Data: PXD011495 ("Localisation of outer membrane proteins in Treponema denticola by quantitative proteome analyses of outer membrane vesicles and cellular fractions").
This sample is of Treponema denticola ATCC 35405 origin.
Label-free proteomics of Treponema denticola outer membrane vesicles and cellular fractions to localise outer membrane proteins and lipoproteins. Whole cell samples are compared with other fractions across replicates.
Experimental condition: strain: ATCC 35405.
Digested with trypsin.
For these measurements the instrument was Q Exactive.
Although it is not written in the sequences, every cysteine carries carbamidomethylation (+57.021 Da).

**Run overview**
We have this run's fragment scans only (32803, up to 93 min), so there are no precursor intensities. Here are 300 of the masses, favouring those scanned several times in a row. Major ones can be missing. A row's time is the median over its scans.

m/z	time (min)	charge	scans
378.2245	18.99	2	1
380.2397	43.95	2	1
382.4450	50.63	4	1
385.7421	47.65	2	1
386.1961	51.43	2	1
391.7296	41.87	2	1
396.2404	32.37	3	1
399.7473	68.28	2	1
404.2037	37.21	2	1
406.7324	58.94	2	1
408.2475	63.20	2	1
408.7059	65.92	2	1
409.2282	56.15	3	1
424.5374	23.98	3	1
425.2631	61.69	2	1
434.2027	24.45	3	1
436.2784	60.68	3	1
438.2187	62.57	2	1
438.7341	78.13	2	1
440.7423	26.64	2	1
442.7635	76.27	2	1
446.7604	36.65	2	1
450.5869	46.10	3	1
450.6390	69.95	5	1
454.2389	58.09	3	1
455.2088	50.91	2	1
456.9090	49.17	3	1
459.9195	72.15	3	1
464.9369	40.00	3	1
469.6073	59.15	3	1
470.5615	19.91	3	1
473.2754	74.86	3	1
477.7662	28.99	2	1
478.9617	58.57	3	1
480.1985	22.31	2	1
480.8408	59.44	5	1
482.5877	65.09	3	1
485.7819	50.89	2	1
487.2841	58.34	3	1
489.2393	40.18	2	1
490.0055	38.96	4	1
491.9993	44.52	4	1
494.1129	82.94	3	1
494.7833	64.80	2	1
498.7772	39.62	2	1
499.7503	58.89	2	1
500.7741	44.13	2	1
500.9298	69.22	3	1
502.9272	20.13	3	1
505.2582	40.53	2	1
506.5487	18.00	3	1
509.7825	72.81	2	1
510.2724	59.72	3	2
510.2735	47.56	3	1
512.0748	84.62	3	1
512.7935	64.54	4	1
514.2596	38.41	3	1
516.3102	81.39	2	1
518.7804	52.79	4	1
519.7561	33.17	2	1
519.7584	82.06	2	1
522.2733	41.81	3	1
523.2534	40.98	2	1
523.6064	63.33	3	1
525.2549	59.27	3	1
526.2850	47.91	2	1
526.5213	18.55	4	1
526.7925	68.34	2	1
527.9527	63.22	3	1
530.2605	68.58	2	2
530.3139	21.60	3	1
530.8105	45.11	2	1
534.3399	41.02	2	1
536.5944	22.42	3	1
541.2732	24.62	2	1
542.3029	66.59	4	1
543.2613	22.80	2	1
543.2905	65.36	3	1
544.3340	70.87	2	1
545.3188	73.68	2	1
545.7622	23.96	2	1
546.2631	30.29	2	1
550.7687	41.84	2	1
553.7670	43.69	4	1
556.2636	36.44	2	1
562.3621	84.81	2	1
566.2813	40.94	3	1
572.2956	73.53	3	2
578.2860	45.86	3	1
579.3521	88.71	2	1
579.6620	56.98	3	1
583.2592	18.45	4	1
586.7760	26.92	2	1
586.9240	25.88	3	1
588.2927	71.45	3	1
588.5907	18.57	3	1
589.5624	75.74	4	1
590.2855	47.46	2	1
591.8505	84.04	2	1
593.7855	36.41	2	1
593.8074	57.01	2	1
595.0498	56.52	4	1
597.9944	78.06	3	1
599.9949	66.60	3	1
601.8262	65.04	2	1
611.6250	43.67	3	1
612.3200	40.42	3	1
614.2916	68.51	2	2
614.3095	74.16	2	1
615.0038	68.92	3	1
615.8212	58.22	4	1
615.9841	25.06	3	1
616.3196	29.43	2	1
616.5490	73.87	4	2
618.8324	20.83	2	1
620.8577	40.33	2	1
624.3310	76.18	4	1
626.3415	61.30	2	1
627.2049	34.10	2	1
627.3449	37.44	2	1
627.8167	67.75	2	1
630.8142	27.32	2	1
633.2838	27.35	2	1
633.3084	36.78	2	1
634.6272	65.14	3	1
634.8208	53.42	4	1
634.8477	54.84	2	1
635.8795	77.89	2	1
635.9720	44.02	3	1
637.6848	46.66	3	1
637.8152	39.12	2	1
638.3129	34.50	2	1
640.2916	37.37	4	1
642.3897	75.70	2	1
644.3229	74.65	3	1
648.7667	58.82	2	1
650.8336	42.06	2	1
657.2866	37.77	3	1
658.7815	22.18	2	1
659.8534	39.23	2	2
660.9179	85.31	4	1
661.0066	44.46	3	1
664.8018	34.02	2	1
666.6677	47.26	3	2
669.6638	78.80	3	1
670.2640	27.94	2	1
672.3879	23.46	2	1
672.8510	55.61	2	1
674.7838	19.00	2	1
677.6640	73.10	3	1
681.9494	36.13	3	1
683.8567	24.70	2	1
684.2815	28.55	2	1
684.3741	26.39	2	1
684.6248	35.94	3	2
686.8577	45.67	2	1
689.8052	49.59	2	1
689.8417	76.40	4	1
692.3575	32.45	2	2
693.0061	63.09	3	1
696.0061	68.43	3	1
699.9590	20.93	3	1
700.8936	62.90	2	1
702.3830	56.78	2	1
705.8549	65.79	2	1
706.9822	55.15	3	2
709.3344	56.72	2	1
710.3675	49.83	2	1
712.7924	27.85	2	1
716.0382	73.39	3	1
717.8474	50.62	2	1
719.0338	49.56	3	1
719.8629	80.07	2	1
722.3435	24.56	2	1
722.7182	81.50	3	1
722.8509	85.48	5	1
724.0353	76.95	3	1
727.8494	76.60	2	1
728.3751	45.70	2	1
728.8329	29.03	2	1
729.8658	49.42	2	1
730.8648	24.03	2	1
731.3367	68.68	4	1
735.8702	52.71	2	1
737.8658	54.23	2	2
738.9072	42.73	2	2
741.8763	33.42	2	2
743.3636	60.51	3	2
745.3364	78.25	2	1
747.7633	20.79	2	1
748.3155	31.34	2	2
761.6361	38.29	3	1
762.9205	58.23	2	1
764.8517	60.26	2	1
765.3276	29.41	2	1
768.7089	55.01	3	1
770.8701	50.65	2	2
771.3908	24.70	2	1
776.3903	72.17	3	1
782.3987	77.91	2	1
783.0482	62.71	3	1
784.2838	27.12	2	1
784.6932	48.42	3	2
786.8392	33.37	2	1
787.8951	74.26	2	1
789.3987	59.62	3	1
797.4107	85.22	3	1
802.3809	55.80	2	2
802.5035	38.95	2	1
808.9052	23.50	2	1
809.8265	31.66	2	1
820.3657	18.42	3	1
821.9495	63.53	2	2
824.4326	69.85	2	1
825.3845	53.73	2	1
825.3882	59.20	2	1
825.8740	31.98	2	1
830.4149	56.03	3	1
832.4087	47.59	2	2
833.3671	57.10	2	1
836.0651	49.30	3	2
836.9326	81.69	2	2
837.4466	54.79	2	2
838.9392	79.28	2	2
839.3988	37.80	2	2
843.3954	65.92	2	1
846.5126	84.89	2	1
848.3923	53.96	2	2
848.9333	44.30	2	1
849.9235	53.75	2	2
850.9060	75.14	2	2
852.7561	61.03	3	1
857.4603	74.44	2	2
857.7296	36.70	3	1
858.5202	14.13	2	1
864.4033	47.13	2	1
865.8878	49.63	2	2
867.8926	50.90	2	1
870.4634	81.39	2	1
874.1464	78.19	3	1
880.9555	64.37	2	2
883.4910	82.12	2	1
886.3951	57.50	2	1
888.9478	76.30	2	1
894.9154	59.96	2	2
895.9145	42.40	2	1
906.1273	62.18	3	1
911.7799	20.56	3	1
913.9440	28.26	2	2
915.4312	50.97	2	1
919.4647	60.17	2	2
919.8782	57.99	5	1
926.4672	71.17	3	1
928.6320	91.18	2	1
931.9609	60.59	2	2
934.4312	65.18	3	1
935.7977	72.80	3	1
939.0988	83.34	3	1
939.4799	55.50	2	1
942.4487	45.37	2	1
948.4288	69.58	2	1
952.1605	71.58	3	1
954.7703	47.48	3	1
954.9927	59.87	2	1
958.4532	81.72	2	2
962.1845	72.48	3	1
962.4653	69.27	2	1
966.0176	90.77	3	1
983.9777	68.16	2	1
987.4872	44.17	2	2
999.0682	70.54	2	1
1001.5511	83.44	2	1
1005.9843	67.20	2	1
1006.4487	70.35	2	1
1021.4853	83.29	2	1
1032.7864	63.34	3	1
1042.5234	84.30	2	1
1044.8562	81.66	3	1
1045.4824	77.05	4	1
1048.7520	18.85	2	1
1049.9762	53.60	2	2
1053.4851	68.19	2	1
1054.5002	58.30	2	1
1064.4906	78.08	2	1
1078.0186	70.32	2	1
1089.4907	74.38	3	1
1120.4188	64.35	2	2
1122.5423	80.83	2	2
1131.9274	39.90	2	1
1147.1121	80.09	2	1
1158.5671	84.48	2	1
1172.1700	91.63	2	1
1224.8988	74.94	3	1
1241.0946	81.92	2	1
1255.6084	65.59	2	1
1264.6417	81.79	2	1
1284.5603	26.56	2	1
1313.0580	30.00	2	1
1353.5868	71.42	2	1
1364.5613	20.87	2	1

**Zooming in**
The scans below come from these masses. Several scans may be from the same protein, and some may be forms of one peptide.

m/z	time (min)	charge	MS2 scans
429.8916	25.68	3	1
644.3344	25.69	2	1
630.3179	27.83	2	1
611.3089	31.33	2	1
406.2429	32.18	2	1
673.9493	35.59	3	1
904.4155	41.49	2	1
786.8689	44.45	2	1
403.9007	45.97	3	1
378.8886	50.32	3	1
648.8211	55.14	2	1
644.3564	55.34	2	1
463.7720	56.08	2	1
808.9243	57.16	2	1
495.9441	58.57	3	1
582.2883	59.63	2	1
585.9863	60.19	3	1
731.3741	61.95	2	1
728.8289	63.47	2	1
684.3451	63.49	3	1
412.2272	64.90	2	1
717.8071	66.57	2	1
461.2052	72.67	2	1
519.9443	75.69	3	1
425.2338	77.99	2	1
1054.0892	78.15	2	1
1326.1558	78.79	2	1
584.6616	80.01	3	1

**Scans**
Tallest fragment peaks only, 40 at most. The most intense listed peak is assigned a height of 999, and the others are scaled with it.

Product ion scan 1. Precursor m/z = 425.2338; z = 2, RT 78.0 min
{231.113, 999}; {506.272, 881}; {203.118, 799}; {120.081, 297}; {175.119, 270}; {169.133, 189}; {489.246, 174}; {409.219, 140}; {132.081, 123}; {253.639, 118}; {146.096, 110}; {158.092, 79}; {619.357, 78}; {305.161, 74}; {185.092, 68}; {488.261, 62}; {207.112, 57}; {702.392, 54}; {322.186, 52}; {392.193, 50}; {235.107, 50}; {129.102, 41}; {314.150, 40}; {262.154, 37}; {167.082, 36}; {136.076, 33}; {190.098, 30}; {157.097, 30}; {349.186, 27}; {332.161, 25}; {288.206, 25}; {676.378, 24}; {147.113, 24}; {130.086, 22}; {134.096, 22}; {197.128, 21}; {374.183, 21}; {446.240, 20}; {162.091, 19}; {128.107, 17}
Peak labels: 120.081 -> immonium F, 146.096 -> a1, 157.097 -> internal PS-CO, 158.092 -> y1-NH3, 167.082 -> internal PS-H2O, 175.119 -> y1, 185.092 -> internal PS, 203.118 -> a2, 207.112 -> internal SF-CO, 231.113 -> b2, 235.107 -> internal SF, 253.639 -> y4++, 305.161 -> y2-NH3, 314.150 -> internal PSF-H2O, 322.186 -> y2, 332.161 -> internal PSF, 392.193 -> y3-NH3, 409.219 -> y3, 488.261 -> y4-H2O, 489.246 -> y4-NH3, 506.272 -> y4, 619.357 -> y5, 676.378 -> y6
Leading candidate: [Delta:H(2)C(2)]-FGIPSFR (85%)

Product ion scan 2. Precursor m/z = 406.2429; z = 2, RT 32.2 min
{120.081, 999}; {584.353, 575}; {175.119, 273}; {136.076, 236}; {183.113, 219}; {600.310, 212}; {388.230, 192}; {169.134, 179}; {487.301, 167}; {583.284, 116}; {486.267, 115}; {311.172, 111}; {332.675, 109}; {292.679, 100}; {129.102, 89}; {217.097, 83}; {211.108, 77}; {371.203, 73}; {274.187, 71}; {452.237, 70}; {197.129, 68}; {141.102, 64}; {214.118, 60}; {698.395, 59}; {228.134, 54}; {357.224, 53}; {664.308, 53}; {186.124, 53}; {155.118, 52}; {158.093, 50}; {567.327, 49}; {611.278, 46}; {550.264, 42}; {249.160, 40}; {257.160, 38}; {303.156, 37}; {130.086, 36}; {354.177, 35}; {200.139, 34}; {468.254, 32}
Peak labels: 158.093 -> y1-NH3, 175.119 -> y1, 200.139 -> a2, 211.108 -> b2-NH3, 228.134 -> b2, 257.160 -> y2-NH3, 274.187 -> y2, 292.679 -> y5++, 311.172 -> internal NPV, 371.203 -> y3-NH3, 388.230 -> y3, 487.301 -> y4, 567.327 -> y5-NH3, 584.353 -> y5, 698.395 -> y6
Leading candidate: INPVNVR (99%)

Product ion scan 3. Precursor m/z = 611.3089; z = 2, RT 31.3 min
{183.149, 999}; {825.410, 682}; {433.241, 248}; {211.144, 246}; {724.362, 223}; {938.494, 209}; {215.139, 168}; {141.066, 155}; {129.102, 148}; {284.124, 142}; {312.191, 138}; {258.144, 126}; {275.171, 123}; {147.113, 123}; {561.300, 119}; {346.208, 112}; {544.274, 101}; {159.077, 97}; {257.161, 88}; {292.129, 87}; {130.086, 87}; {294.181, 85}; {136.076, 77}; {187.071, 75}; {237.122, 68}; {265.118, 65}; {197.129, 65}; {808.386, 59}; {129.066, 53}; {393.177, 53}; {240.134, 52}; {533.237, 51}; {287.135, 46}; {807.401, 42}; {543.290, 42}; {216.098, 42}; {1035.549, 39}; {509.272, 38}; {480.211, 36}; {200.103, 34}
Peak labels: 129.102 -> y1-H2O, 130.086 -> y1-NH3, 136.076 -> immonium Y, 147.113 -> y1, 159.077 -> a2, 183.149 -> internal PI-CO, 187.071 -> b2, 197.129 -> internal IT-H2O, 200.103 -> internal AQ, 211.144 -> internal PI, 215.139 -> internal IT, 216.098 -> internal QS, 237.122 -> internal TY-CO, 257.161 -> y2-H2O, 258.144 -> y2-NH3, 265.118 -> internal TY, 275.171 -> y2, 284.124 -> b3, 287.135 -> internal QSA, 292.129 -> internal YQ, 294.181 -> internal PIT-H2O, 312.191 -> internal PIT, 346.208 -> y3, 393.177 -> internal TYQ, 433.241 -> y4, 480.211 -> internal TYQS, 509.272 -> y9-H2O++, 543.290 -> y5-H2O, 544.274 -> y5-NH3, 561.300 -> y5, 724.362 -> y6, 807.401 -> y7-H2O, 808.386 -> y7-NH3, 825.410 -> y7, 938.494 -> y8, 1035.549 -> y9
Leading candidate: ADPITYQSAQK (99%)

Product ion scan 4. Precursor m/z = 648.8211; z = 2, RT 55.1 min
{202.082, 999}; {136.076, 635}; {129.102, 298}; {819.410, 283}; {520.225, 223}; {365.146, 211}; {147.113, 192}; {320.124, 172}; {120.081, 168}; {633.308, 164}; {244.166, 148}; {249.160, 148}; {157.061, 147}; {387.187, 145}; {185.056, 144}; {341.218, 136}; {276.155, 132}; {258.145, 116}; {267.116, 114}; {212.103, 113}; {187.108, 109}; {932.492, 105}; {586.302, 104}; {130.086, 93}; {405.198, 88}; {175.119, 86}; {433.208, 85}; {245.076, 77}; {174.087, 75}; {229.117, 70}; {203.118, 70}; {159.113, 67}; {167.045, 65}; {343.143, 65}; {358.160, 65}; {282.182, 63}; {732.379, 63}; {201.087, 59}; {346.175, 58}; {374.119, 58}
Peak labels: 129.102 -> y1-H2O, 130.086 -> y1-NH3, 136.076 -> immonium Y, 147.113 -> y1, 159.113 -> internal SV-CO, 174.087 -> a2, 185.056 -> b2-NH3, 187.108 -> internal SV, 202.082 -> b2, 229.117 -> internal ID, 245.076 -> internal DE, 258.145 -> y2-H2O, 276.155 -> y2, 358.160 -> internal IDE, 365.146 -> b3, 374.119 -> internal DEE, 387.187 -> y3-H2O, 405.198 -> y3, 520.225 -> y4, 633.308 -> y5, 732.379 -> y6, 819.410 -> y7, 932.492 -> y8
Leading candidate: SNYISVIDEEK (99%)

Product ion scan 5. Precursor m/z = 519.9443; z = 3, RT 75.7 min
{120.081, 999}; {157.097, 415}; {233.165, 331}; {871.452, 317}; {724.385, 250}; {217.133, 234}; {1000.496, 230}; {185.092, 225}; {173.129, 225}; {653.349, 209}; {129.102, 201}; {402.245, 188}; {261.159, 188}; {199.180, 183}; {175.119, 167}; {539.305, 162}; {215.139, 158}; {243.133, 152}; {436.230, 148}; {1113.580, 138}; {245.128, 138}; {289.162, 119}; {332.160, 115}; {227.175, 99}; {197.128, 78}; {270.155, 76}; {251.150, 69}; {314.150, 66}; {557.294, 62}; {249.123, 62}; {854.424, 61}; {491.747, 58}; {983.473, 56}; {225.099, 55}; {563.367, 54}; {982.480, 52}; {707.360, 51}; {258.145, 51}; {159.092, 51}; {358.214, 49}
Peak labels: 120.081 -> immonium F, 157.097 -> a2, 175.119 -> y1, 185.092 -> b2, 199.180 -> internal LL-CO, 215.139 -> internal LE-CO, 217.133 -> internal PF-CO, 227.175 -> internal LL, 233.165 -> internal FL-CO, 243.133 -> internal LE, 245.128 -> internal PF, 251.150 -> internal HL, 261.159 -> internal FL, 270.155 -> y4++, 289.162 -> y2, 314.150 -> b3-H2O, 332.160 -> b3, 358.214 -> internal PFL, 402.245 -> y3, 436.230 -> y7++, 491.747 -> y8-H2O++, 539.305 -> y4, 557.294 -> y9++, 653.349 -> y5, 707.360 -> y6-NH3, 724.385 -> y6, 854.424 -> y7-NH3, 871.452 -> y7, 982.480 -> y8-H2O, 983.473 -> y8-NH3, 1000.496 -> y8, 1113.580 -> y9
Leading candidate: SPFLLEFANHLNR (99%)

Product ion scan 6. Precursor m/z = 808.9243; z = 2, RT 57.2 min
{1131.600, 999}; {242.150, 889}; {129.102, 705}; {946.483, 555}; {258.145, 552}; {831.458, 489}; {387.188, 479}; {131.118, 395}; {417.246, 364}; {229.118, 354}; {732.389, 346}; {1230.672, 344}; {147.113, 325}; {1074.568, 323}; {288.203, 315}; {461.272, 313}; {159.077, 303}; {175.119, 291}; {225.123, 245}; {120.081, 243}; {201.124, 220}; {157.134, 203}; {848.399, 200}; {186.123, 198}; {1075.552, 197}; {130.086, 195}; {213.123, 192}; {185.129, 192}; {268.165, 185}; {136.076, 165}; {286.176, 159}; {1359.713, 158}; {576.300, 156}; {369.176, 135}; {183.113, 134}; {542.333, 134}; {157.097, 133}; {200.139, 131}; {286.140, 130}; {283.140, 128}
Peak labels: 129.102 -> internal GV-CO, 157.097 -> internal GV, 159.077 -> b2, 175.119 -> y1, 183.113 -> internal SL-H2O, 186.123 -> internal GK, 201.124 -> internal SL, 229.118 -> internal VE, 258.145 -> b3, 286.140 -> internal GVE, 288.203 -> y2, 369.176 -> b4-H2O, 387.188 -> b4, 417.246 -> y3, 732.389 -> y6, 831.458 -> y7, 946.483 -> y8, 1131.600 -> y10, 1230.672 -> y11, 1359.713 -> y12
Leading candidate: TGVEVGKDVSLDELR (90%)

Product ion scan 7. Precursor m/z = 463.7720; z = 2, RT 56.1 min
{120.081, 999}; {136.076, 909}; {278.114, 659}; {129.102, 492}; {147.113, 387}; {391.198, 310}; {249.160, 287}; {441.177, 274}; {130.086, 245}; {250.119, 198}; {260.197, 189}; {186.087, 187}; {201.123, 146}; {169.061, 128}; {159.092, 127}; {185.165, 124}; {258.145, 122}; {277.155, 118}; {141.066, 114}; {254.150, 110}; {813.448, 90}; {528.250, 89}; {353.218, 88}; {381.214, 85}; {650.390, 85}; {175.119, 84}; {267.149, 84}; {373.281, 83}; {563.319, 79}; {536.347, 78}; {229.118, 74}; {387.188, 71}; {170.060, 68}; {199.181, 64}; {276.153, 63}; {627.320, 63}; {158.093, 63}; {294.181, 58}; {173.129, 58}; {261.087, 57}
Peak labels: 129.102 -> y1-H2O, 130.086 -> y1-NH3, 136.076 -> immonium Y, 147.113 -> y1, 249.160 -> a2, 260.197 -> y2, 277.155 -> b2, 373.281 -> y3, 391.198 -> b3, 441.177 -> internal YNY, 536.347 -> y4, 650.390 -> y5, 813.448 -> y6
Leading candidate: IYNYLLK (99%)

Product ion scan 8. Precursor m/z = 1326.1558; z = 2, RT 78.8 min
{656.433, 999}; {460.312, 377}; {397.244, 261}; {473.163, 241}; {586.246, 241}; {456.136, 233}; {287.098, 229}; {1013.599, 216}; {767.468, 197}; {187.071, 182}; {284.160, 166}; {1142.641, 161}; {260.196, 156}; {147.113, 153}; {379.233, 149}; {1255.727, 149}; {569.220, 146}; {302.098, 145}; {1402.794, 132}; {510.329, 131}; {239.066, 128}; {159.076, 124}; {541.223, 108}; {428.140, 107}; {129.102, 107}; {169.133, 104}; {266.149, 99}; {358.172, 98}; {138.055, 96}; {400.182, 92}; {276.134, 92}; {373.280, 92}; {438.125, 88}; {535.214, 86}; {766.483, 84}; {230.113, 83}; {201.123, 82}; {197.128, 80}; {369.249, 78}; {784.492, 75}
Peak labels: 129.102 -> y1-H2O, 147.113 -> y1, 159.076 -> a2, 169.133 -> internal PV-CO, 187.071 -> b2, 197.128 -> internal PV, 201.123 -> internal SL, 230.113 -> internal TQ, 260.196 -> y2, 266.149 -> internal PVS-H2O, 276.134 -> internal FQ, 284.160 -> internal PVS, 287.098 -> internal DGN, 302.098 -> b3, 358.172 -> internal TQQ, 373.280 -> y3, 397.244 -> internal PVSL, 400.182 -> internal DGNI, 456.136 -> b5-NH3, 460.312 -> y4, 473.163 -> b5, 510.329 -> internal PVSLI, 569.220 -> b6-NH3, 586.246 -> b6, 656.433 -> y6, 766.483 -> y7-H2O, 767.468 -> y7-NH3, 784.492 -> y7, 1013.599 -> y9, 1142.641 -> y10, 1255.727 -> y11, 1402.794 -> y12
Leading candidate: DADGNIDASNFQFLETQQPVSLIK as its M+1 isotope (98%)

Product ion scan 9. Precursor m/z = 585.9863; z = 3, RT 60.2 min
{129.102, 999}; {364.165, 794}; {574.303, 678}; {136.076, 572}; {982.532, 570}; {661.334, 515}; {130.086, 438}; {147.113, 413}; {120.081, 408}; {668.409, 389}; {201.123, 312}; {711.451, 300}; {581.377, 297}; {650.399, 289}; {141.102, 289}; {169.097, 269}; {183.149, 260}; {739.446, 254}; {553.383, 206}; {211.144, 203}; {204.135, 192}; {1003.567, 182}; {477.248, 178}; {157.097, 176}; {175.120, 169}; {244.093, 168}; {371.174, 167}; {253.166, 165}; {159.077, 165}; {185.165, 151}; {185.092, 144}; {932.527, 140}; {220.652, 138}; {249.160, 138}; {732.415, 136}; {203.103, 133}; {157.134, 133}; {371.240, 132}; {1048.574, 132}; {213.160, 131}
Peak labels: 129.102 -> y1-H2O, 130.086 -> y1-NH3, 147.113 -> y1, 157.097 -> internal SP-CO, 159.077 -> internal SA, 183.149 -> internal PL-CO, 185.092 -> internal SP, 201.123 -> internal LS, 204.135 -> y2, 211.144 -> internal PL, 244.093 -> internal QD, 253.166 -> b2-NH3, 364.165 -> y3, 371.174 -> internal PLC, 371.240 -> b3, 477.248 -> y4, 553.383 -> a5, 574.303 -> y5, 581.377 -> b5, 650.399 -> b6-H2O, 661.334 -> y6, 668.409 -> b6, 711.451 -> a7, 739.446 -> b7, 982.532 -> b9
Leading candidate: IRTPLSAQDISPLCGK (99%)

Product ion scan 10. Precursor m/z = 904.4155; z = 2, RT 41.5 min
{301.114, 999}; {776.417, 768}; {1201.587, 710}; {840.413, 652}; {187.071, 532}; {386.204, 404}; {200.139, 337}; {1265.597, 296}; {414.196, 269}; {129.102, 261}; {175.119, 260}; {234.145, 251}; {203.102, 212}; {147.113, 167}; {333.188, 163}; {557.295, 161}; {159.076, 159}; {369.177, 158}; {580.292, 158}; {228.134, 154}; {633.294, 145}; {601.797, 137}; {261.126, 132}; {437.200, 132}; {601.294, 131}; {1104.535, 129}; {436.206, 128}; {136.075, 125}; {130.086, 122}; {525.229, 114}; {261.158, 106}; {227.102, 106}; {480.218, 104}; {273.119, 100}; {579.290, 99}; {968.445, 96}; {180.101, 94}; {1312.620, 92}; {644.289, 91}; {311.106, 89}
Peak labels: 129.102 -> y1-H2O, 130.086 -> y1-NH3, 147.113 -> y1, 159.076 -> a2, 187.071 -> b2, 234.145 -> y2, 273.119 -> a3, 301.114 -> b3, 386.204 -> a4, 414.196 -> b4, 525.229 -> b5-H2O, 601.294 -> y12-CH4SO++, 601.797 -> y12-CH4SO++ iso1, 633.294 -> y12++, 1104.535 -> y11-CH4SO, 1201.587 -> y12-CH4SO, 1265.597 -> y12
Leading candidate: GENIQ[Deamidated]PPM[Oxidation]ASNSTMVSK (60%)

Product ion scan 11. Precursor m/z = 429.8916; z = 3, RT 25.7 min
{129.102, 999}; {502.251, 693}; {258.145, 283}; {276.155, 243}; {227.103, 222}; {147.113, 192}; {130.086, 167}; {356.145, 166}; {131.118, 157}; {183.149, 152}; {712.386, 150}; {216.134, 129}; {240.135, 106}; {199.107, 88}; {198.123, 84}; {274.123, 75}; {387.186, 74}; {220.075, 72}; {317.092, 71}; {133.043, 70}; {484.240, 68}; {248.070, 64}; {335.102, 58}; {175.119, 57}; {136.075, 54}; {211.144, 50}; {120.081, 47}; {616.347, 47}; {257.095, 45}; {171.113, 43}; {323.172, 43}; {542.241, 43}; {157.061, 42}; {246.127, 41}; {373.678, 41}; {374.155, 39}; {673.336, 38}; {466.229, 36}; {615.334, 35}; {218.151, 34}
Peak labels: 129.102 -> y1-H2O, 130.086 -> y1-NH3, 133.043 -> immonium C(cam), 147.113 -> y1, 183.149 -> internal PI-CO, 198.123 -> internal SK-H2O, 199.107 -> internal PE-CO, 211.144 -> internal PI, 216.134 -> internal SK, 220.075 -> internal CS-CO, 227.103 -> internal PE, 246.127 -> a2, 248.070 -> internal CS, 258.145 -> y2-H2O, 274.123 -> b2, 276.155 -> y2, 317.092 -> internal CSS-H2O, 335.102 -> internal CSS, 356.145 -> internal PEE, 387.186 -> y3-H2O, 484.240 -> y4-H2O, 502.251 -> y4, 615.334 -> y5, 673.336 -> b6, 712.386 -> y6
Leading candidate: ICSSKPIPEEK (99%)

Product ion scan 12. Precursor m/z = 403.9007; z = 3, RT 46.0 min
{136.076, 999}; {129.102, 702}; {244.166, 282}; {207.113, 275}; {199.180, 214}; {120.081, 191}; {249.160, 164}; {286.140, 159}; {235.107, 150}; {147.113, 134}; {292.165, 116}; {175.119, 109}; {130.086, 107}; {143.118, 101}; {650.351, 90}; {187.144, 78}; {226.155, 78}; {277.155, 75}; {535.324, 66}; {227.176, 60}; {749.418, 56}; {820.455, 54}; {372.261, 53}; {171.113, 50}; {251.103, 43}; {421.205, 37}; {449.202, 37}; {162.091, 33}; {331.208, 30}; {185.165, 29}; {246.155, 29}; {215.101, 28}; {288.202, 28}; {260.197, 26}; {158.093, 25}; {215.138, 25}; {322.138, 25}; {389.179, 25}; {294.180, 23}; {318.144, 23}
Peak labels: 129.102 -> y1-H2O, 130.086 -> y1-NH3, 136.076 -> immonium Y, 143.118 -> internal AV-CO, 147.113 -> y1, 171.113 -> internal AV, 199.180 -> a2, 207.113 -> internal YA-CO, 215.101 -> internal VD, 226.155 -> y2-H2O, 227.176 -> b2, 235.107 -> internal YA, 244.166 -> y2, 249.160 -> internal LY-CO, 277.155 -> internal LY, 286.140 -> internal AVD, 292.165 -> internal YK, 372.261 -> y3, 449.202 -> internal YAVD, 535.324 -> y4, 650.351 -> y5, 749.418 -> y6, 820.455 -> y7
Leading candidate: ILYAVDYKPK (99%)

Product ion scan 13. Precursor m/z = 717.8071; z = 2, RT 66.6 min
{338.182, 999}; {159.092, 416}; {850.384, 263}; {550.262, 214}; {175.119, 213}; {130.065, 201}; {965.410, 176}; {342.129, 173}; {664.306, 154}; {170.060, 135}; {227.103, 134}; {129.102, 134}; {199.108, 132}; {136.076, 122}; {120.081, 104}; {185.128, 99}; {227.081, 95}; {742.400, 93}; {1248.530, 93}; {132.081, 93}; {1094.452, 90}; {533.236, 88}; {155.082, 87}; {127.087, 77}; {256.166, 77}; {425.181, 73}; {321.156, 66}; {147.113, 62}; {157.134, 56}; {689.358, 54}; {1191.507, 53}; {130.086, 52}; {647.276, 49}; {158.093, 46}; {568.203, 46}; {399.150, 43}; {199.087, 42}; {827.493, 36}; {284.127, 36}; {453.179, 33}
Peak labels: 127.087 -> internal GP-CO, 136.076 -> immonium Y, 155.082 -> internal GP, 158.093 -> y1-NH3, 159.092 -> immonium W, 175.119 -> y1, 199.108 -> internal PE-CO, 227.103 -> internal PE, 284.127 -> internal GPE, 321.156 -> y2-NH3, 338.182 -> y2, 342.129 -> internal PED, 399.150 -> internal GPED, 533.236 -> y4-NH3, 550.262 -> y4, 647.276 -> y5-NH3, 664.306 -> y5, 850.384 -> y6, 965.410 -> y7, 1094.452 -> y8, 1191.507 -> y9, 1248.530 -> y10
Leading candidate: WGPEDWNPDYR (99%)

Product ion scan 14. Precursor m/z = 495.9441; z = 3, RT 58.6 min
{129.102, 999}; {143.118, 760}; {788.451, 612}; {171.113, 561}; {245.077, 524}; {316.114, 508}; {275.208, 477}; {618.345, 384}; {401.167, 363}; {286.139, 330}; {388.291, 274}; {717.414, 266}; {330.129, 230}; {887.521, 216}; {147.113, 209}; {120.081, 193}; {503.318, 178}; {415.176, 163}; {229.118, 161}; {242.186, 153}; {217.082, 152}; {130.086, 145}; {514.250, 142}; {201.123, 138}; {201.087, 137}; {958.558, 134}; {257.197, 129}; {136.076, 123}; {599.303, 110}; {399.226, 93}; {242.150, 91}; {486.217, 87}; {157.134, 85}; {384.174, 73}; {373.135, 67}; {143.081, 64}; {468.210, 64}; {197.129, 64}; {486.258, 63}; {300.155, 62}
Peak labels: 129.102 -> y1-H2O, 130.086 -> y1-NH3, 143.118 -> a2, 147.113 -> y1, 171.113 -> b2, 201.087 -> internal EA, 201.123 -> internal LD-CO, 217.082 -> internal DE-CO, 229.118 -> internal LD, 242.150 -> internal AVA, 242.186 -> internal IK, 245.077 -> internal DE, 257.197 -> y2-H2O, 275.208 -> y2, 286.139 -> internal GLD, 300.155 -> internal EAV, 316.114 -> internal DEA, 330.129 -> internal VDD, 388.291 -> y3, 399.226 -> b4, 401.167 -> internal AVDD, 503.318 -> y4, 599.303 -> b6, 618.345 -> y5, 717.414 -> y6, 788.451 -> y7, 887.521 -> y8, 958.558 -> y9
Leading candidate: LGLDEAVAVDDIKK (99%)

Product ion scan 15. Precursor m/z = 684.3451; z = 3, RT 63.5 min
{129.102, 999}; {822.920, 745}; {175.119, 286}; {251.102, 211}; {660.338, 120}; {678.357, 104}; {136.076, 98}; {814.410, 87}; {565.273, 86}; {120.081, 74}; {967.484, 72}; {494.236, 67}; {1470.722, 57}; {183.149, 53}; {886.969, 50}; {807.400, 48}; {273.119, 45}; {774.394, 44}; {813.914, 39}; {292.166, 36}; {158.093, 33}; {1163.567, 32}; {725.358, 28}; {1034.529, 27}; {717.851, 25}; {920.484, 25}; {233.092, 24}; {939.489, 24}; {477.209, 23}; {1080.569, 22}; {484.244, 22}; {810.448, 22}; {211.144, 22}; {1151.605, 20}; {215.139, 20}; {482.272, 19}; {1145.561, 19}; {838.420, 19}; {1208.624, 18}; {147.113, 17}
Peak labels: 120.081 -> immonium F, 136.076 -> immonium Y, 158.093 -> y1-NH3, 175.119 -> y1, 183.149 -> internal PL-CO, 211.144 -> internal PL, 251.102 -> a2, 273.119 -> y2-NH3, 292.166 -> internal YK, 477.209 -> y4-NH3, 482.272 -> internal PLDR, 494.236 -> y4, 565.273 -> y5, 660.338 -> y11++, 678.357 -> y6, 717.851 -> y12++, 725.358 -> internal PLDREN, 774.394 -> y13++, 807.400 -> y7, 813.914 -> y14-H2O++, 814.410 -> y14-NH3++, 822.920 -> y14++, 886.969 -> y15++, 920.484 -> y8, 1034.529 -> y9, 1145.561 -> y10-H2O, 1163.567 -> y10
Leading candidate: DYKPLDRENLELAGFDR (99%)

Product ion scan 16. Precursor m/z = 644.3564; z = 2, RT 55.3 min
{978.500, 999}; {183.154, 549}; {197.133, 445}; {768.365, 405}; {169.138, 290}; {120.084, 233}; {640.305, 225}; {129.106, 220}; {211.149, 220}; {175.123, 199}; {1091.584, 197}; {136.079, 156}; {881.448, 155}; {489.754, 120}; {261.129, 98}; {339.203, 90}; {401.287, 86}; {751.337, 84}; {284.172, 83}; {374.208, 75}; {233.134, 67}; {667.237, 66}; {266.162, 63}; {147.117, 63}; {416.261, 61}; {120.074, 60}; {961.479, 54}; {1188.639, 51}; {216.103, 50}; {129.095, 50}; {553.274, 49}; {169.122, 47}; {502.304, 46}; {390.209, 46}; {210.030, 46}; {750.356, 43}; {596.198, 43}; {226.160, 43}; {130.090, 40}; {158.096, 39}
Peak labels: 339.203 -> internal PIQ, 390.209 -> y3, 489.754 -> y8++, 553.274 -> y4, 640.305 -> y5, 750.356 -> y6-H2O, 751.337 -> y6-NH3, 768.365 -> y6, 881.448 -> y7, 961.479 -> y8-NH3, 978.500 -> y8, 1091.584 -> y9, 1188.639 -> y10
Leading candidate: VPLPIQSYSQR (99%)

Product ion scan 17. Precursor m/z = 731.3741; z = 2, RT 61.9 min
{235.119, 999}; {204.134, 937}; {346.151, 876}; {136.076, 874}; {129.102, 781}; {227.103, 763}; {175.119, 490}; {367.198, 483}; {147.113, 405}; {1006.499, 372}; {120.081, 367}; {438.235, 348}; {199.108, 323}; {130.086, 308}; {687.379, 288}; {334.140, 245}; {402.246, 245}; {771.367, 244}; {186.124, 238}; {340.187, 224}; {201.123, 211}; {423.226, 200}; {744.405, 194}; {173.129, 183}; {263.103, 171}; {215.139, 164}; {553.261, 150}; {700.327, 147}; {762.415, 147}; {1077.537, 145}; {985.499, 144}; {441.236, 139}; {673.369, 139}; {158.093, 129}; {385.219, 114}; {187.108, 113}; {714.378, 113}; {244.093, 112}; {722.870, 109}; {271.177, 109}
Peak labels: 120.081 -> immonium F, 129.102 -> y1-H2O, 130.086 -> y1-NH3, 136.076 -> immonium Y, 147.113 -> y1, 186.124 -> y2-H2O, 187.108 -> y2-NH3, 199.108 -> internal PE-CO, 204.134 -> y2, 215.139 -> internal IT, 227.103 -> internal PE, 235.119 -> b2, 263.103 -> internal FD, 334.140 -> internal AFD, 340.187 -> internal PEI, 346.151 -> b3-H2O, 367.198 -> y3, 438.235 -> y4, 441.236 -> internal PEIT, 553.261 -> y5, 673.369 -> b6-H2O, 700.327 -> y6, 744.405 -> b7-H2O, 762.415 -> b7, 771.367 -> y7, 985.499 -> y9, 1006.499 -> b9-H2O, 1077.537 -> b10-H2O
Leading candidate: HPEITIAFDAYGK (99%)

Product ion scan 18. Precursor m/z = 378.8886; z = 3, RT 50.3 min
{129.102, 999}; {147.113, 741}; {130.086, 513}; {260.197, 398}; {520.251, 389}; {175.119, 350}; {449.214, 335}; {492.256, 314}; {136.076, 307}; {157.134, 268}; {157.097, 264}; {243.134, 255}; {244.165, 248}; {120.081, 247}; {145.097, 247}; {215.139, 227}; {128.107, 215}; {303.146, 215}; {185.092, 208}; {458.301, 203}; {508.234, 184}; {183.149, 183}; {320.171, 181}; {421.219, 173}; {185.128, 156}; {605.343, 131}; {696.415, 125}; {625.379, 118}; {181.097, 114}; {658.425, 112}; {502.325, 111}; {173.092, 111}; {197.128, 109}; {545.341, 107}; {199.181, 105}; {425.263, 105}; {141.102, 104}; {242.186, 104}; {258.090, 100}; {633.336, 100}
Peak labels: 129.102 -> y1-H2O, 130.086 -> y1-NH3, 136.076 -> immonium Y, 147.113 -> y1, 242.186 -> y2-H2O, 260.197 -> y2, 303.146 -> b2-NH3, 320.171 -> b2, 421.219 -> a3, 449.214 -> b3, 492.256 -> a4, 502.325 -> y4, 520.251 -> b4, 605.343 -> a5, 633.336 -> b5
Leading candidate: YREALELIK (99%)

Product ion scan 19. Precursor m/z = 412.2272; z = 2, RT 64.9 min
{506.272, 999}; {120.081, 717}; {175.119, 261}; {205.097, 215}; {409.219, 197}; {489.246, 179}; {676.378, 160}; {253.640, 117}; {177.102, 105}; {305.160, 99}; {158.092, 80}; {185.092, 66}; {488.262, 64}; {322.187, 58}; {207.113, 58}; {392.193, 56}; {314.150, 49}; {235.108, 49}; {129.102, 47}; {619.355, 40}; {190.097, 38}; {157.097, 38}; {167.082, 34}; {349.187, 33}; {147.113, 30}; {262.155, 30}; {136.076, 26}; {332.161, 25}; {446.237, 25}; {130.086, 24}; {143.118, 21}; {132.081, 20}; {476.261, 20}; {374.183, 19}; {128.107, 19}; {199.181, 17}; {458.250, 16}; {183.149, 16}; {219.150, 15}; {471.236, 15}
Against scan 1, this peptide measures about 26.01 Da lighter. Shared peaks include scan 1's y1, y2, y3, y4, y4++, y5 and y6. Moved by the same mass: that scan's b2 to 205.097.
Peak labels: 120.081 -> immonium F, 157.097 -> internal PS-CO, 158.092 -> y1-NH3, 167.082 -> internal PS-H2O, 175.119 -> y1, 177.102 -> a2, 185.092 -> internal PS, 205.097 -> b2, 207.113 -> internal SF-CO, 235.108 -> internal SF, 253.640 -> y4++, 305.160 -> y2-NH3, 314.150 -> internal PSF-H2O, 322.187 -> y2, 332.161 -> internal PSF, 392.193 -> y3-NH3, 409.219 -> y3, 488.262 -> y4-H2O, 489.246 -> y4-NH3, 506.272 -> y4, 619.355 -> y5, 676.378 -> y6
Leading candidate: FGIPSFR (99%)

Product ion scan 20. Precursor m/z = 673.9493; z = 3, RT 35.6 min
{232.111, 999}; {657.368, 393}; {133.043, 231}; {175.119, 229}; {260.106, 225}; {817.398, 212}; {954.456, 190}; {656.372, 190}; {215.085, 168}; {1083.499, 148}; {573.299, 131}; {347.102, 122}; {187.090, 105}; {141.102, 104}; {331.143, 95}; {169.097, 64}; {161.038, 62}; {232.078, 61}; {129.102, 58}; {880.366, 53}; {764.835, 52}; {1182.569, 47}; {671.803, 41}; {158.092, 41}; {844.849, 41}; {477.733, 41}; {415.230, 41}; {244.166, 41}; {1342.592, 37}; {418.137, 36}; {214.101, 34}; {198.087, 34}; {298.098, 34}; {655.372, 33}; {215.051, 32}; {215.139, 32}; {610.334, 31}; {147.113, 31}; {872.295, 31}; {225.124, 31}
Peak labels: 133.043 -> a1, 158.092 -> y1-NH3, 175.119 -> y1, 232.111 -> a2, 260.106 -> b2, 298.098 -> internal HC, 331.143 -> b3, 347.102 -> internal CGE, 418.137 -> internal ACGE, 477.733 -> y8++, 657.368 -> y6, 671.803 -> y11++, 764.835 -> y13++, 817.398 -> y7, 844.849 -> y14++, 880.366 -> y15++, 954.456 -> y8, 1083.499 -> y9, 1182.569 -> y10, 1342.592 -> y11
Leading candidate: CVACGECVEHCPSNALR as its M+1 isotope (99%)

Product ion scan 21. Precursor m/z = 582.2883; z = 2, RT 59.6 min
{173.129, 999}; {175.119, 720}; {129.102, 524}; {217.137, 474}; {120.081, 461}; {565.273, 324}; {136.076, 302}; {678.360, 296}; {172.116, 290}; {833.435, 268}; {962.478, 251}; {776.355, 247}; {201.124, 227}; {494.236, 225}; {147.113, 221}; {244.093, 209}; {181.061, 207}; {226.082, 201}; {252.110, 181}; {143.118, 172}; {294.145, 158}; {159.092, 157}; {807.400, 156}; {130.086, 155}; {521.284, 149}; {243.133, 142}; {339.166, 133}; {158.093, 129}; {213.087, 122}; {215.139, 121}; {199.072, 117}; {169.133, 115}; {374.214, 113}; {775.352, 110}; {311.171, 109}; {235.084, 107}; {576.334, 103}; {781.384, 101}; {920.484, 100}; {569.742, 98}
Compared with scan 15, this peptide measures about 887.45 Da lighter. Recurring here: that scan's y1, y4, y5, y6, y7 and y8.
Peak labels: 120.081 -> immonium F, 158.093 -> y1-NH3, 175.119 -> y1, 226.082 -> b2-H2O, 244.093 -> b2, 339.166 -> b3-H2O, 494.236 -> y4, 565.273 -> y5, 678.360 -> y6, 807.400 -> y7, 920.484 -> y8
Leading candidate: ENLELAGFDR (99%)

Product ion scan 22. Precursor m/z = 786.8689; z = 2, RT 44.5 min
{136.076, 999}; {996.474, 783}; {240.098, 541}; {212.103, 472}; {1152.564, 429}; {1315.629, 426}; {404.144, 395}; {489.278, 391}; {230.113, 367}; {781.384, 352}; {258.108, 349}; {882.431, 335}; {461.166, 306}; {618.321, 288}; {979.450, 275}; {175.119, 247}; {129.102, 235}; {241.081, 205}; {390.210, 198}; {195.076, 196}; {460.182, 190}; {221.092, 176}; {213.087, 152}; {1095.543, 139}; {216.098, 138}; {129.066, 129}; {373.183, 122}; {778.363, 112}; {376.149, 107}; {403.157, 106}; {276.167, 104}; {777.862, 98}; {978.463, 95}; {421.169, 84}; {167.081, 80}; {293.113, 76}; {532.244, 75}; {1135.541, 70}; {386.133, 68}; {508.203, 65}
Peak labels: 136.076 -> immonium Y, 175.119 -> y1, 216.098 -> internal NT, 221.092 -> internal YG, 230.113 -> a2, 240.098 -> b2-H2O, 241.081 -> b2-NH3, 258.108 -> b2, 276.167 -> y2, 293.113 -> internal EY, 373.183 -> y3-NH3, 390.210 -> y3, 403.157 -> b3-H2O, 404.144 -> b3-NH3, 421.169 -> b3, 460.182 -> b4-H2O, 461.166 -> b4-NH3, 489.278 -> y4, 508.203 -> internal NTYE, 618.321 -> y5, 777.862 -> parent-H2O++, 778.363 -> parent-H2O++ iso1, 781.384 -> y6, 882.431 -> y7, 978.463 -> y8-H2O, 979.450 -> y8-NH3, 996.474 -> y8, 1095.543 -> y9, 1135.541 -> y10-NH3, 1152.564 -> y10, 1315.629 -> y11
Leading candidate: QEYGVNTYEVNTR (99%)

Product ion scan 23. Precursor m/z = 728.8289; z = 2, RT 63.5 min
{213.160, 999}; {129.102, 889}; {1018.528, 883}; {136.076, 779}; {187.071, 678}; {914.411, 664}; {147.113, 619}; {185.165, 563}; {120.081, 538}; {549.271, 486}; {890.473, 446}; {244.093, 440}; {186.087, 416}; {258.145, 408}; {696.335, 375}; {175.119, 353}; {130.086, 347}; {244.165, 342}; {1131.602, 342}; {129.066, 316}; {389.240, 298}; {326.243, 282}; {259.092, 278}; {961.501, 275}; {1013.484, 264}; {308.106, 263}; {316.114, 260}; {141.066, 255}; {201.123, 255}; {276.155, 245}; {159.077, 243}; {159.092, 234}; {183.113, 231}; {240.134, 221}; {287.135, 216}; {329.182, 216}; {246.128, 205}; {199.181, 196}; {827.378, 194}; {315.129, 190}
Peak labels: 120.081 -> immonium F, 129.066 -> b2, 129.102 -> y1-H2O, 130.086 -> y1-NH3, 147.113 -> y1, 186.087 -> b3, 244.093 -> internal GGE, 258.145 -> y2-H2O, 276.155 -> y2, 287.135 -> a4, 315.129 -> b4, 316.114 -> internal GEE, 389.240 -> y3, 549.271 -> y4, 696.335 -> y5, 827.378 -> y6, 914.411 -> y7, 1013.484 -> y8
Leading candidate: AGGEEVSMFCLEK (99%)

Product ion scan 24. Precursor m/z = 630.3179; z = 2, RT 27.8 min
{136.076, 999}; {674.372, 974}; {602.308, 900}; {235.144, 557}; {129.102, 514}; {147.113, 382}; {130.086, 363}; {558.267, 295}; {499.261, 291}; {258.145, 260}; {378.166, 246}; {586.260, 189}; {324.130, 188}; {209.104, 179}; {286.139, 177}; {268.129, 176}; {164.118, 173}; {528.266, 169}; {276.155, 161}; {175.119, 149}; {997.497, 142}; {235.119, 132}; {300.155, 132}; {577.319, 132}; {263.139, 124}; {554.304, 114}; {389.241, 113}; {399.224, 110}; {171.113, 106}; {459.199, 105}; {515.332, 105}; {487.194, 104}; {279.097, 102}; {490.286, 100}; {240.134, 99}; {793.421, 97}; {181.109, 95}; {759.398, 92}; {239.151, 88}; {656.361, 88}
Peak labels: 129.102 -> y1-H2O, 130.086 -> y1-NH3, 136.076 -> immonium Y, 147.113 -> y1, 181.109 -> internal AH-CO, 209.104 -> internal AH, 235.119 -> internal HP, 235.144 -> a2, 258.145 -> y2-H2O, 263.139 -> b2, 268.129 -> internal PST-H2O, 276.155 -> y2, 279.097 -> internal YD, 286.139 -> internal PST, 324.130 -> internal DAH, 378.166 -> b3, 389.241 -> y3, 399.224 -> internal PSTL, 487.194 -> internal YDAH, 490.286 -> y4, 528.266 -> internal PSTLE, 558.267 -> a5, 577.319 -> y5, 586.260 -> b5, 656.361 -> y6-H2O, 674.372 -> y6, 793.421 -> y7-H2O, 997.497 -> y9
Leading candidate: VYDAHPSTLEK (99%)

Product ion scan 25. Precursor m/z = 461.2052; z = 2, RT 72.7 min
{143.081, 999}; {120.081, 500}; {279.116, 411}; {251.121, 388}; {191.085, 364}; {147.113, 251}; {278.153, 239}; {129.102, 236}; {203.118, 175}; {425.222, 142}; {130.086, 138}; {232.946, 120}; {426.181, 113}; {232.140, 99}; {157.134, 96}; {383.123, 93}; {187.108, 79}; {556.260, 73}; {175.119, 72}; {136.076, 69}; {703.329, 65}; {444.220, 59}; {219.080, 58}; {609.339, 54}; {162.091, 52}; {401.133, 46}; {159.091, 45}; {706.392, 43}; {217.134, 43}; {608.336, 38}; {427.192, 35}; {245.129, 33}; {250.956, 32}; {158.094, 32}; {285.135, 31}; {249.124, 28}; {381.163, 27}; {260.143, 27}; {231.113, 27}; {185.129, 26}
Peak labels: 120.081 -> immonium F, 129.102 -> y1-H2O, 130.086 -> y1-NH3, 147.113 -> y1, 191.085 -> a2, 219.080 -> b2, 260.143 -> y2-H2O, 278.153 -> y2, 425.222 -> y3, 426.181 -> internal FMF, 556.260 -> y4, 703.329 -> y5
Leading candidate: SMFMFMK (99%)

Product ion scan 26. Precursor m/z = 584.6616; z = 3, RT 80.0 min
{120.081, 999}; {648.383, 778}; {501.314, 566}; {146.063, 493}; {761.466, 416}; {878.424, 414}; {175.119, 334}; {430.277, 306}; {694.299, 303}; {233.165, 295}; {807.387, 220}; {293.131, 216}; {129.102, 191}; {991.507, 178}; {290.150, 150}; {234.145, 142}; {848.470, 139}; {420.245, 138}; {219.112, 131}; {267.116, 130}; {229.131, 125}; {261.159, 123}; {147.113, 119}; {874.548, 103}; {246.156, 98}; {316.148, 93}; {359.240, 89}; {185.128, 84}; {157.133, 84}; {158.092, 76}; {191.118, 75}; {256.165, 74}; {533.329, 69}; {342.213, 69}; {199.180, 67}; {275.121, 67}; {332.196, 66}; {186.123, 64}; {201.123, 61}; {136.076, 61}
Peak labels: 120.081 -> immonium F, 136.076 -> immonium Y, 157.133 -> internal IA-CO, 158.092 -> y1-NH3, 175.119 -> y1, 185.128 -> internal IA, 191.118 -> internal FA-CO, 219.112 -> internal FA, 229.131 -> y2-NH3, 233.165 -> internal LF-CO, 246.156 -> y2, 256.165 -> internal AAL, 261.159 -> internal LF, 290.150 -> internal FAA, 332.196 -> internal LFA, 342.213 -> y3-NH3, 359.240 -> y3, 430.277 -> y4, 501.314 -> y5, 648.383 -> y6, 694.299 -> b6, 761.466 -> y7, 807.387 -> b7, 874.548 -> y8, 878.424 -> b8, 991.507 -> b9
Leading candidate: KADTYDIAILFAALAR (99%)

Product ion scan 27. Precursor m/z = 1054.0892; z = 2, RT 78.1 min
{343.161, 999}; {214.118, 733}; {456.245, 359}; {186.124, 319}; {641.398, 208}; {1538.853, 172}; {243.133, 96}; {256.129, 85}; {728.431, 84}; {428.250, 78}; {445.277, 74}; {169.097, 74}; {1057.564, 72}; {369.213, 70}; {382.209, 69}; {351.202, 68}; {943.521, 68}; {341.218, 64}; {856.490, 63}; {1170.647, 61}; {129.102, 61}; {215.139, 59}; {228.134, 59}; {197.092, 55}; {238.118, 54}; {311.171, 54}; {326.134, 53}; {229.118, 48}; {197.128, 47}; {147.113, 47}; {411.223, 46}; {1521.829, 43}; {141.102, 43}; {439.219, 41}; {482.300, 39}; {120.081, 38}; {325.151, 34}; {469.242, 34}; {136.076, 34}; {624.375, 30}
Peak labels: 129.102 -> y1-H2O, 141.102 -> internal PA-CO, 147.113 -> y1, 169.097 -> internal PA, 186.124 -> a2, 197.092 -> b2-NH3, 197.128 -> internal PV, 214.118 -> b2, 215.139 -> internal EI-CO, 228.134 -> internal LN, 229.118 -> internal VE, 238.118 -> internal PAS-H2O, 243.133 -> internal EI, 256.129 -> internal PAS, 311.171 -> internal PVN, 325.151 -> b3-H2O, 326.134 -> b3-NH3, 341.218 -> internal ILN, 343.161 -> b3, 369.213 -> internal IPAS, 382.209 -> internal PVNA, 428.250 -> y4-NH3, 439.219 -> b4-NH3, 445.277 -> y4, 456.245 -> b4, 482.300 -> internal PASIL, 624.375 -> y6-NH3, 641.398 -> y6, 728.431 -> y7, 856.490 -> y9, 943.521 -> y10, 1057.564 -> y11, 1170.647 -> y12, 1521.829 -> y16-NH3, 1538.853 -> y16
Leading candidate: NVEIIPASILNSGASPVNALK (99%)

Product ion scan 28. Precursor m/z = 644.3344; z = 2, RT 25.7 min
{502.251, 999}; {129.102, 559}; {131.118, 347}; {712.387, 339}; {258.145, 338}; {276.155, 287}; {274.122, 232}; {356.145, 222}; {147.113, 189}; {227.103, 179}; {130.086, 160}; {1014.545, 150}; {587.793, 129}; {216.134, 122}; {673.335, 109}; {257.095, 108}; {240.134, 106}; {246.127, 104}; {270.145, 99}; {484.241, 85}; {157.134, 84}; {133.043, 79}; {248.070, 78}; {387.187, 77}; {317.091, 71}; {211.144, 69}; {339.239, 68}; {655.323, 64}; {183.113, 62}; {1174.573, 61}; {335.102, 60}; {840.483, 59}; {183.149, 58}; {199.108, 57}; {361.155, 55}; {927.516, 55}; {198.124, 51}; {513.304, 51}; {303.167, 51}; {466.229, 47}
Same neutral mass as scan 11, in a different charge state and at about the same time. The peaks in common include that scan's b2, b6, y1, y2, y4 and y6.
Peak labels: 129.102 -> y1-H2O, 130.086 -> y1-NH3, 133.043 -> immonium C(cam), 147.113 -> y1, 183.149 -> internal PI-CO, 198.124 -> internal SK-H2O, 199.108 -> internal PE-CO, 211.144 -> internal PI, 216.134 -> internal SK, 227.103 -> internal PE, 246.127 -> a2, 248.070 -> internal CS, 258.145 -> y2-H2O, 274.122 -> b2, 276.155 -> y2, 303.167 -> internal SSK, 317.091 -> internal CSS-H2O, 335.102 -> internal CSS, 339.239 -> internal KPI, 356.145 -> internal PEE, 361.155 -> b3, 387.187 -> y3-H2O, 484.241 -> y4-H2O, 502.251 -> y4, 587.793 -> y10++, 655.323 -> b6-H2O, 673.335 -> b6, 712.387 -> y6, 840.483 -> y7, 927.516 -> y8, 1014.545 -> y9, 1174.573 -> y10
Leading candidate: ICSSKPIPEEK (99%)

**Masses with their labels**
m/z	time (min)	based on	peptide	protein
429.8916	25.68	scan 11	ICSSKPIPEEK	Pyridine nucleotide-disulphide oxidoreductase family protein (Q73KQ0)
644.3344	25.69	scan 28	ICSSKPIPEEK	Pyridine nucleotide-disulphide oxidoreductase family protein (Q73KQ0)
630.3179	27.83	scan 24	VYDAHPSTLEK	Pyridine nucleotide-disulphide oxidoreductase family protein (Q73KQ0)
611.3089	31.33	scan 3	ADPITYQSAQK	Pyridine nucleotide-disulphide oxidoreductase family protein (Q73KQ0)
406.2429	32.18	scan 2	INPVNVR	Transglutaminase-like domain protein (Q73RJ9)
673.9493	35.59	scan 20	CVACGECVEHCPSNALR as its M+1 isotope	Pyridine nucleotide-disulphide oxidoreductase family protein (Q73KQ0)
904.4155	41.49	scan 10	GENIQ[Deamidated]PPM[Oxidation]ASNSTMVSK (uncertain)	Transglutaminase-like domain protein (Q73RJ9), if the peptide is right
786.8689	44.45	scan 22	QEYGVNTYEVNTR	Transglutaminase-like domain protein (Q73RJ9)
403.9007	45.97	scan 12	ILYAVDYKPK	Pyridine nucleotide-disulphide oxidoreductase family protein (Q73KQ0)
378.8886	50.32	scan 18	YREALELIK	Pyridine nucleotide-disulphide oxidoreductase family protein (Q73KQ0)
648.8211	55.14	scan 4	SNYISVIDEEK	Pyridine nucleotide-disulphide oxidoreductase family protein (Q73KQ0)
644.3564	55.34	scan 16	VPLPIQSYSQR	Transglutaminase-like domain protein (Q73RJ9)
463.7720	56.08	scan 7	IYNYLLK	Transglutaminase-like domain protein (Q73RJ9)
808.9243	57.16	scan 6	TGVEVGKDVSLDELR	Pyridine nucleotide-disulphide oxidoreductase family protein (Q73KQ0)
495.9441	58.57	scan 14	LGLDEAVAVDDIKK	Pyridine nucleotide-disulphide oxidoreductase family protein (Q73KQ0)
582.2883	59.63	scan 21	ENLELAGFDR	Pyridine nucleotide-disulphide oxidoreductase family protein (Q73KQ0)
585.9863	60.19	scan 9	IRTPLSAQDISPLCGK	Pyridine nucleotide-disulphide oxidoreductase family protein (Q73KQ0)
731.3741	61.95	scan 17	HPEITIAFDAYGK	Pyridine nucleotide-disulphide oxidoreductase family protein (Q73KQ0)
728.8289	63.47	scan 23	AGGEEVSMFCLEK	Pyridine nucleotide-disulphide oxidoreductase family protein (Q73KQ0)
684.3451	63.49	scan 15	DYKPLDRENLELAGFDR	Pyridine nucleotide-disulphide oxidoreductase family protein (Q73KQ0)
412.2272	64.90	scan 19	FGIPSFR	Pyridine nucleotide-disulphide oxidoreductase family protein (Q73KQ0)
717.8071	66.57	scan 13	WGPEDWNPDYR	Pyridine nucleotide-disulphide oxidoreductase family protein (Q73KQ0)
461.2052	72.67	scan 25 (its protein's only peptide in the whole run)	SMFMFMK	Membrane protein, putative (Q73PI4) (rests on one peptide)
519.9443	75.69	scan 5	SPFLLEFANHLNR	Pyridine nucleotide-disulphide oxidoreductase family protein (Q73KQ0)
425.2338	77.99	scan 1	[Delta:H(2)C(2)]-FGIPSFR	Pyridine nucleotide-disulphide oxidoreductase family protein (Q73KQ0)
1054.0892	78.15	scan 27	NVEIIPASILNSGASPVNALK	Transglutaminase-like domain protein (Q73RJ9)
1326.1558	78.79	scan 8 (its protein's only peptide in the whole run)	DADGNIDASNFQFLETQQPVSLIK as its M+1 isotope	Membrane protein, putative (Q73PI4) (rests on one peptide)
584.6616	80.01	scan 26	KADTYDIAILFAALAR	Transglutaminase-like domain protein (Q73RJ9)

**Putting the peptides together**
- Scans 1, 3, 4, 5, 6, 9, 11, 12, 13, 14, 15, 17, 18, 19, 20, 21, 23, 24 and 28: 17 peptides of Pyridine nucleotide-disulphide oxidoreductase family protein (TDE_2167, Q73KQ0). These scans cover residues 10-19, 22-34, 70-85, 137-149, 300-327, 332-342, 352-362, 398-406, 430-443, 507-513, 535-549, 619-631, 732-742, 789-805 and 875-885 of its 914 residues.
- Scans 2, 7, 16, 22, 26 and 27: 6 peptides of Transglutaminase-like domain protein (TDE_0089, Q73RJ9). These scans cover residues 279-289, 326-345, 393-420 and 423-438 of its 559 residues. Scan 10 may belong here too.
- Scans 8 and 25: 2 peptides of Membrane protein, putative (TDE_0815, Q73PI4). These scans cover residues 40-70 of its 462 residues.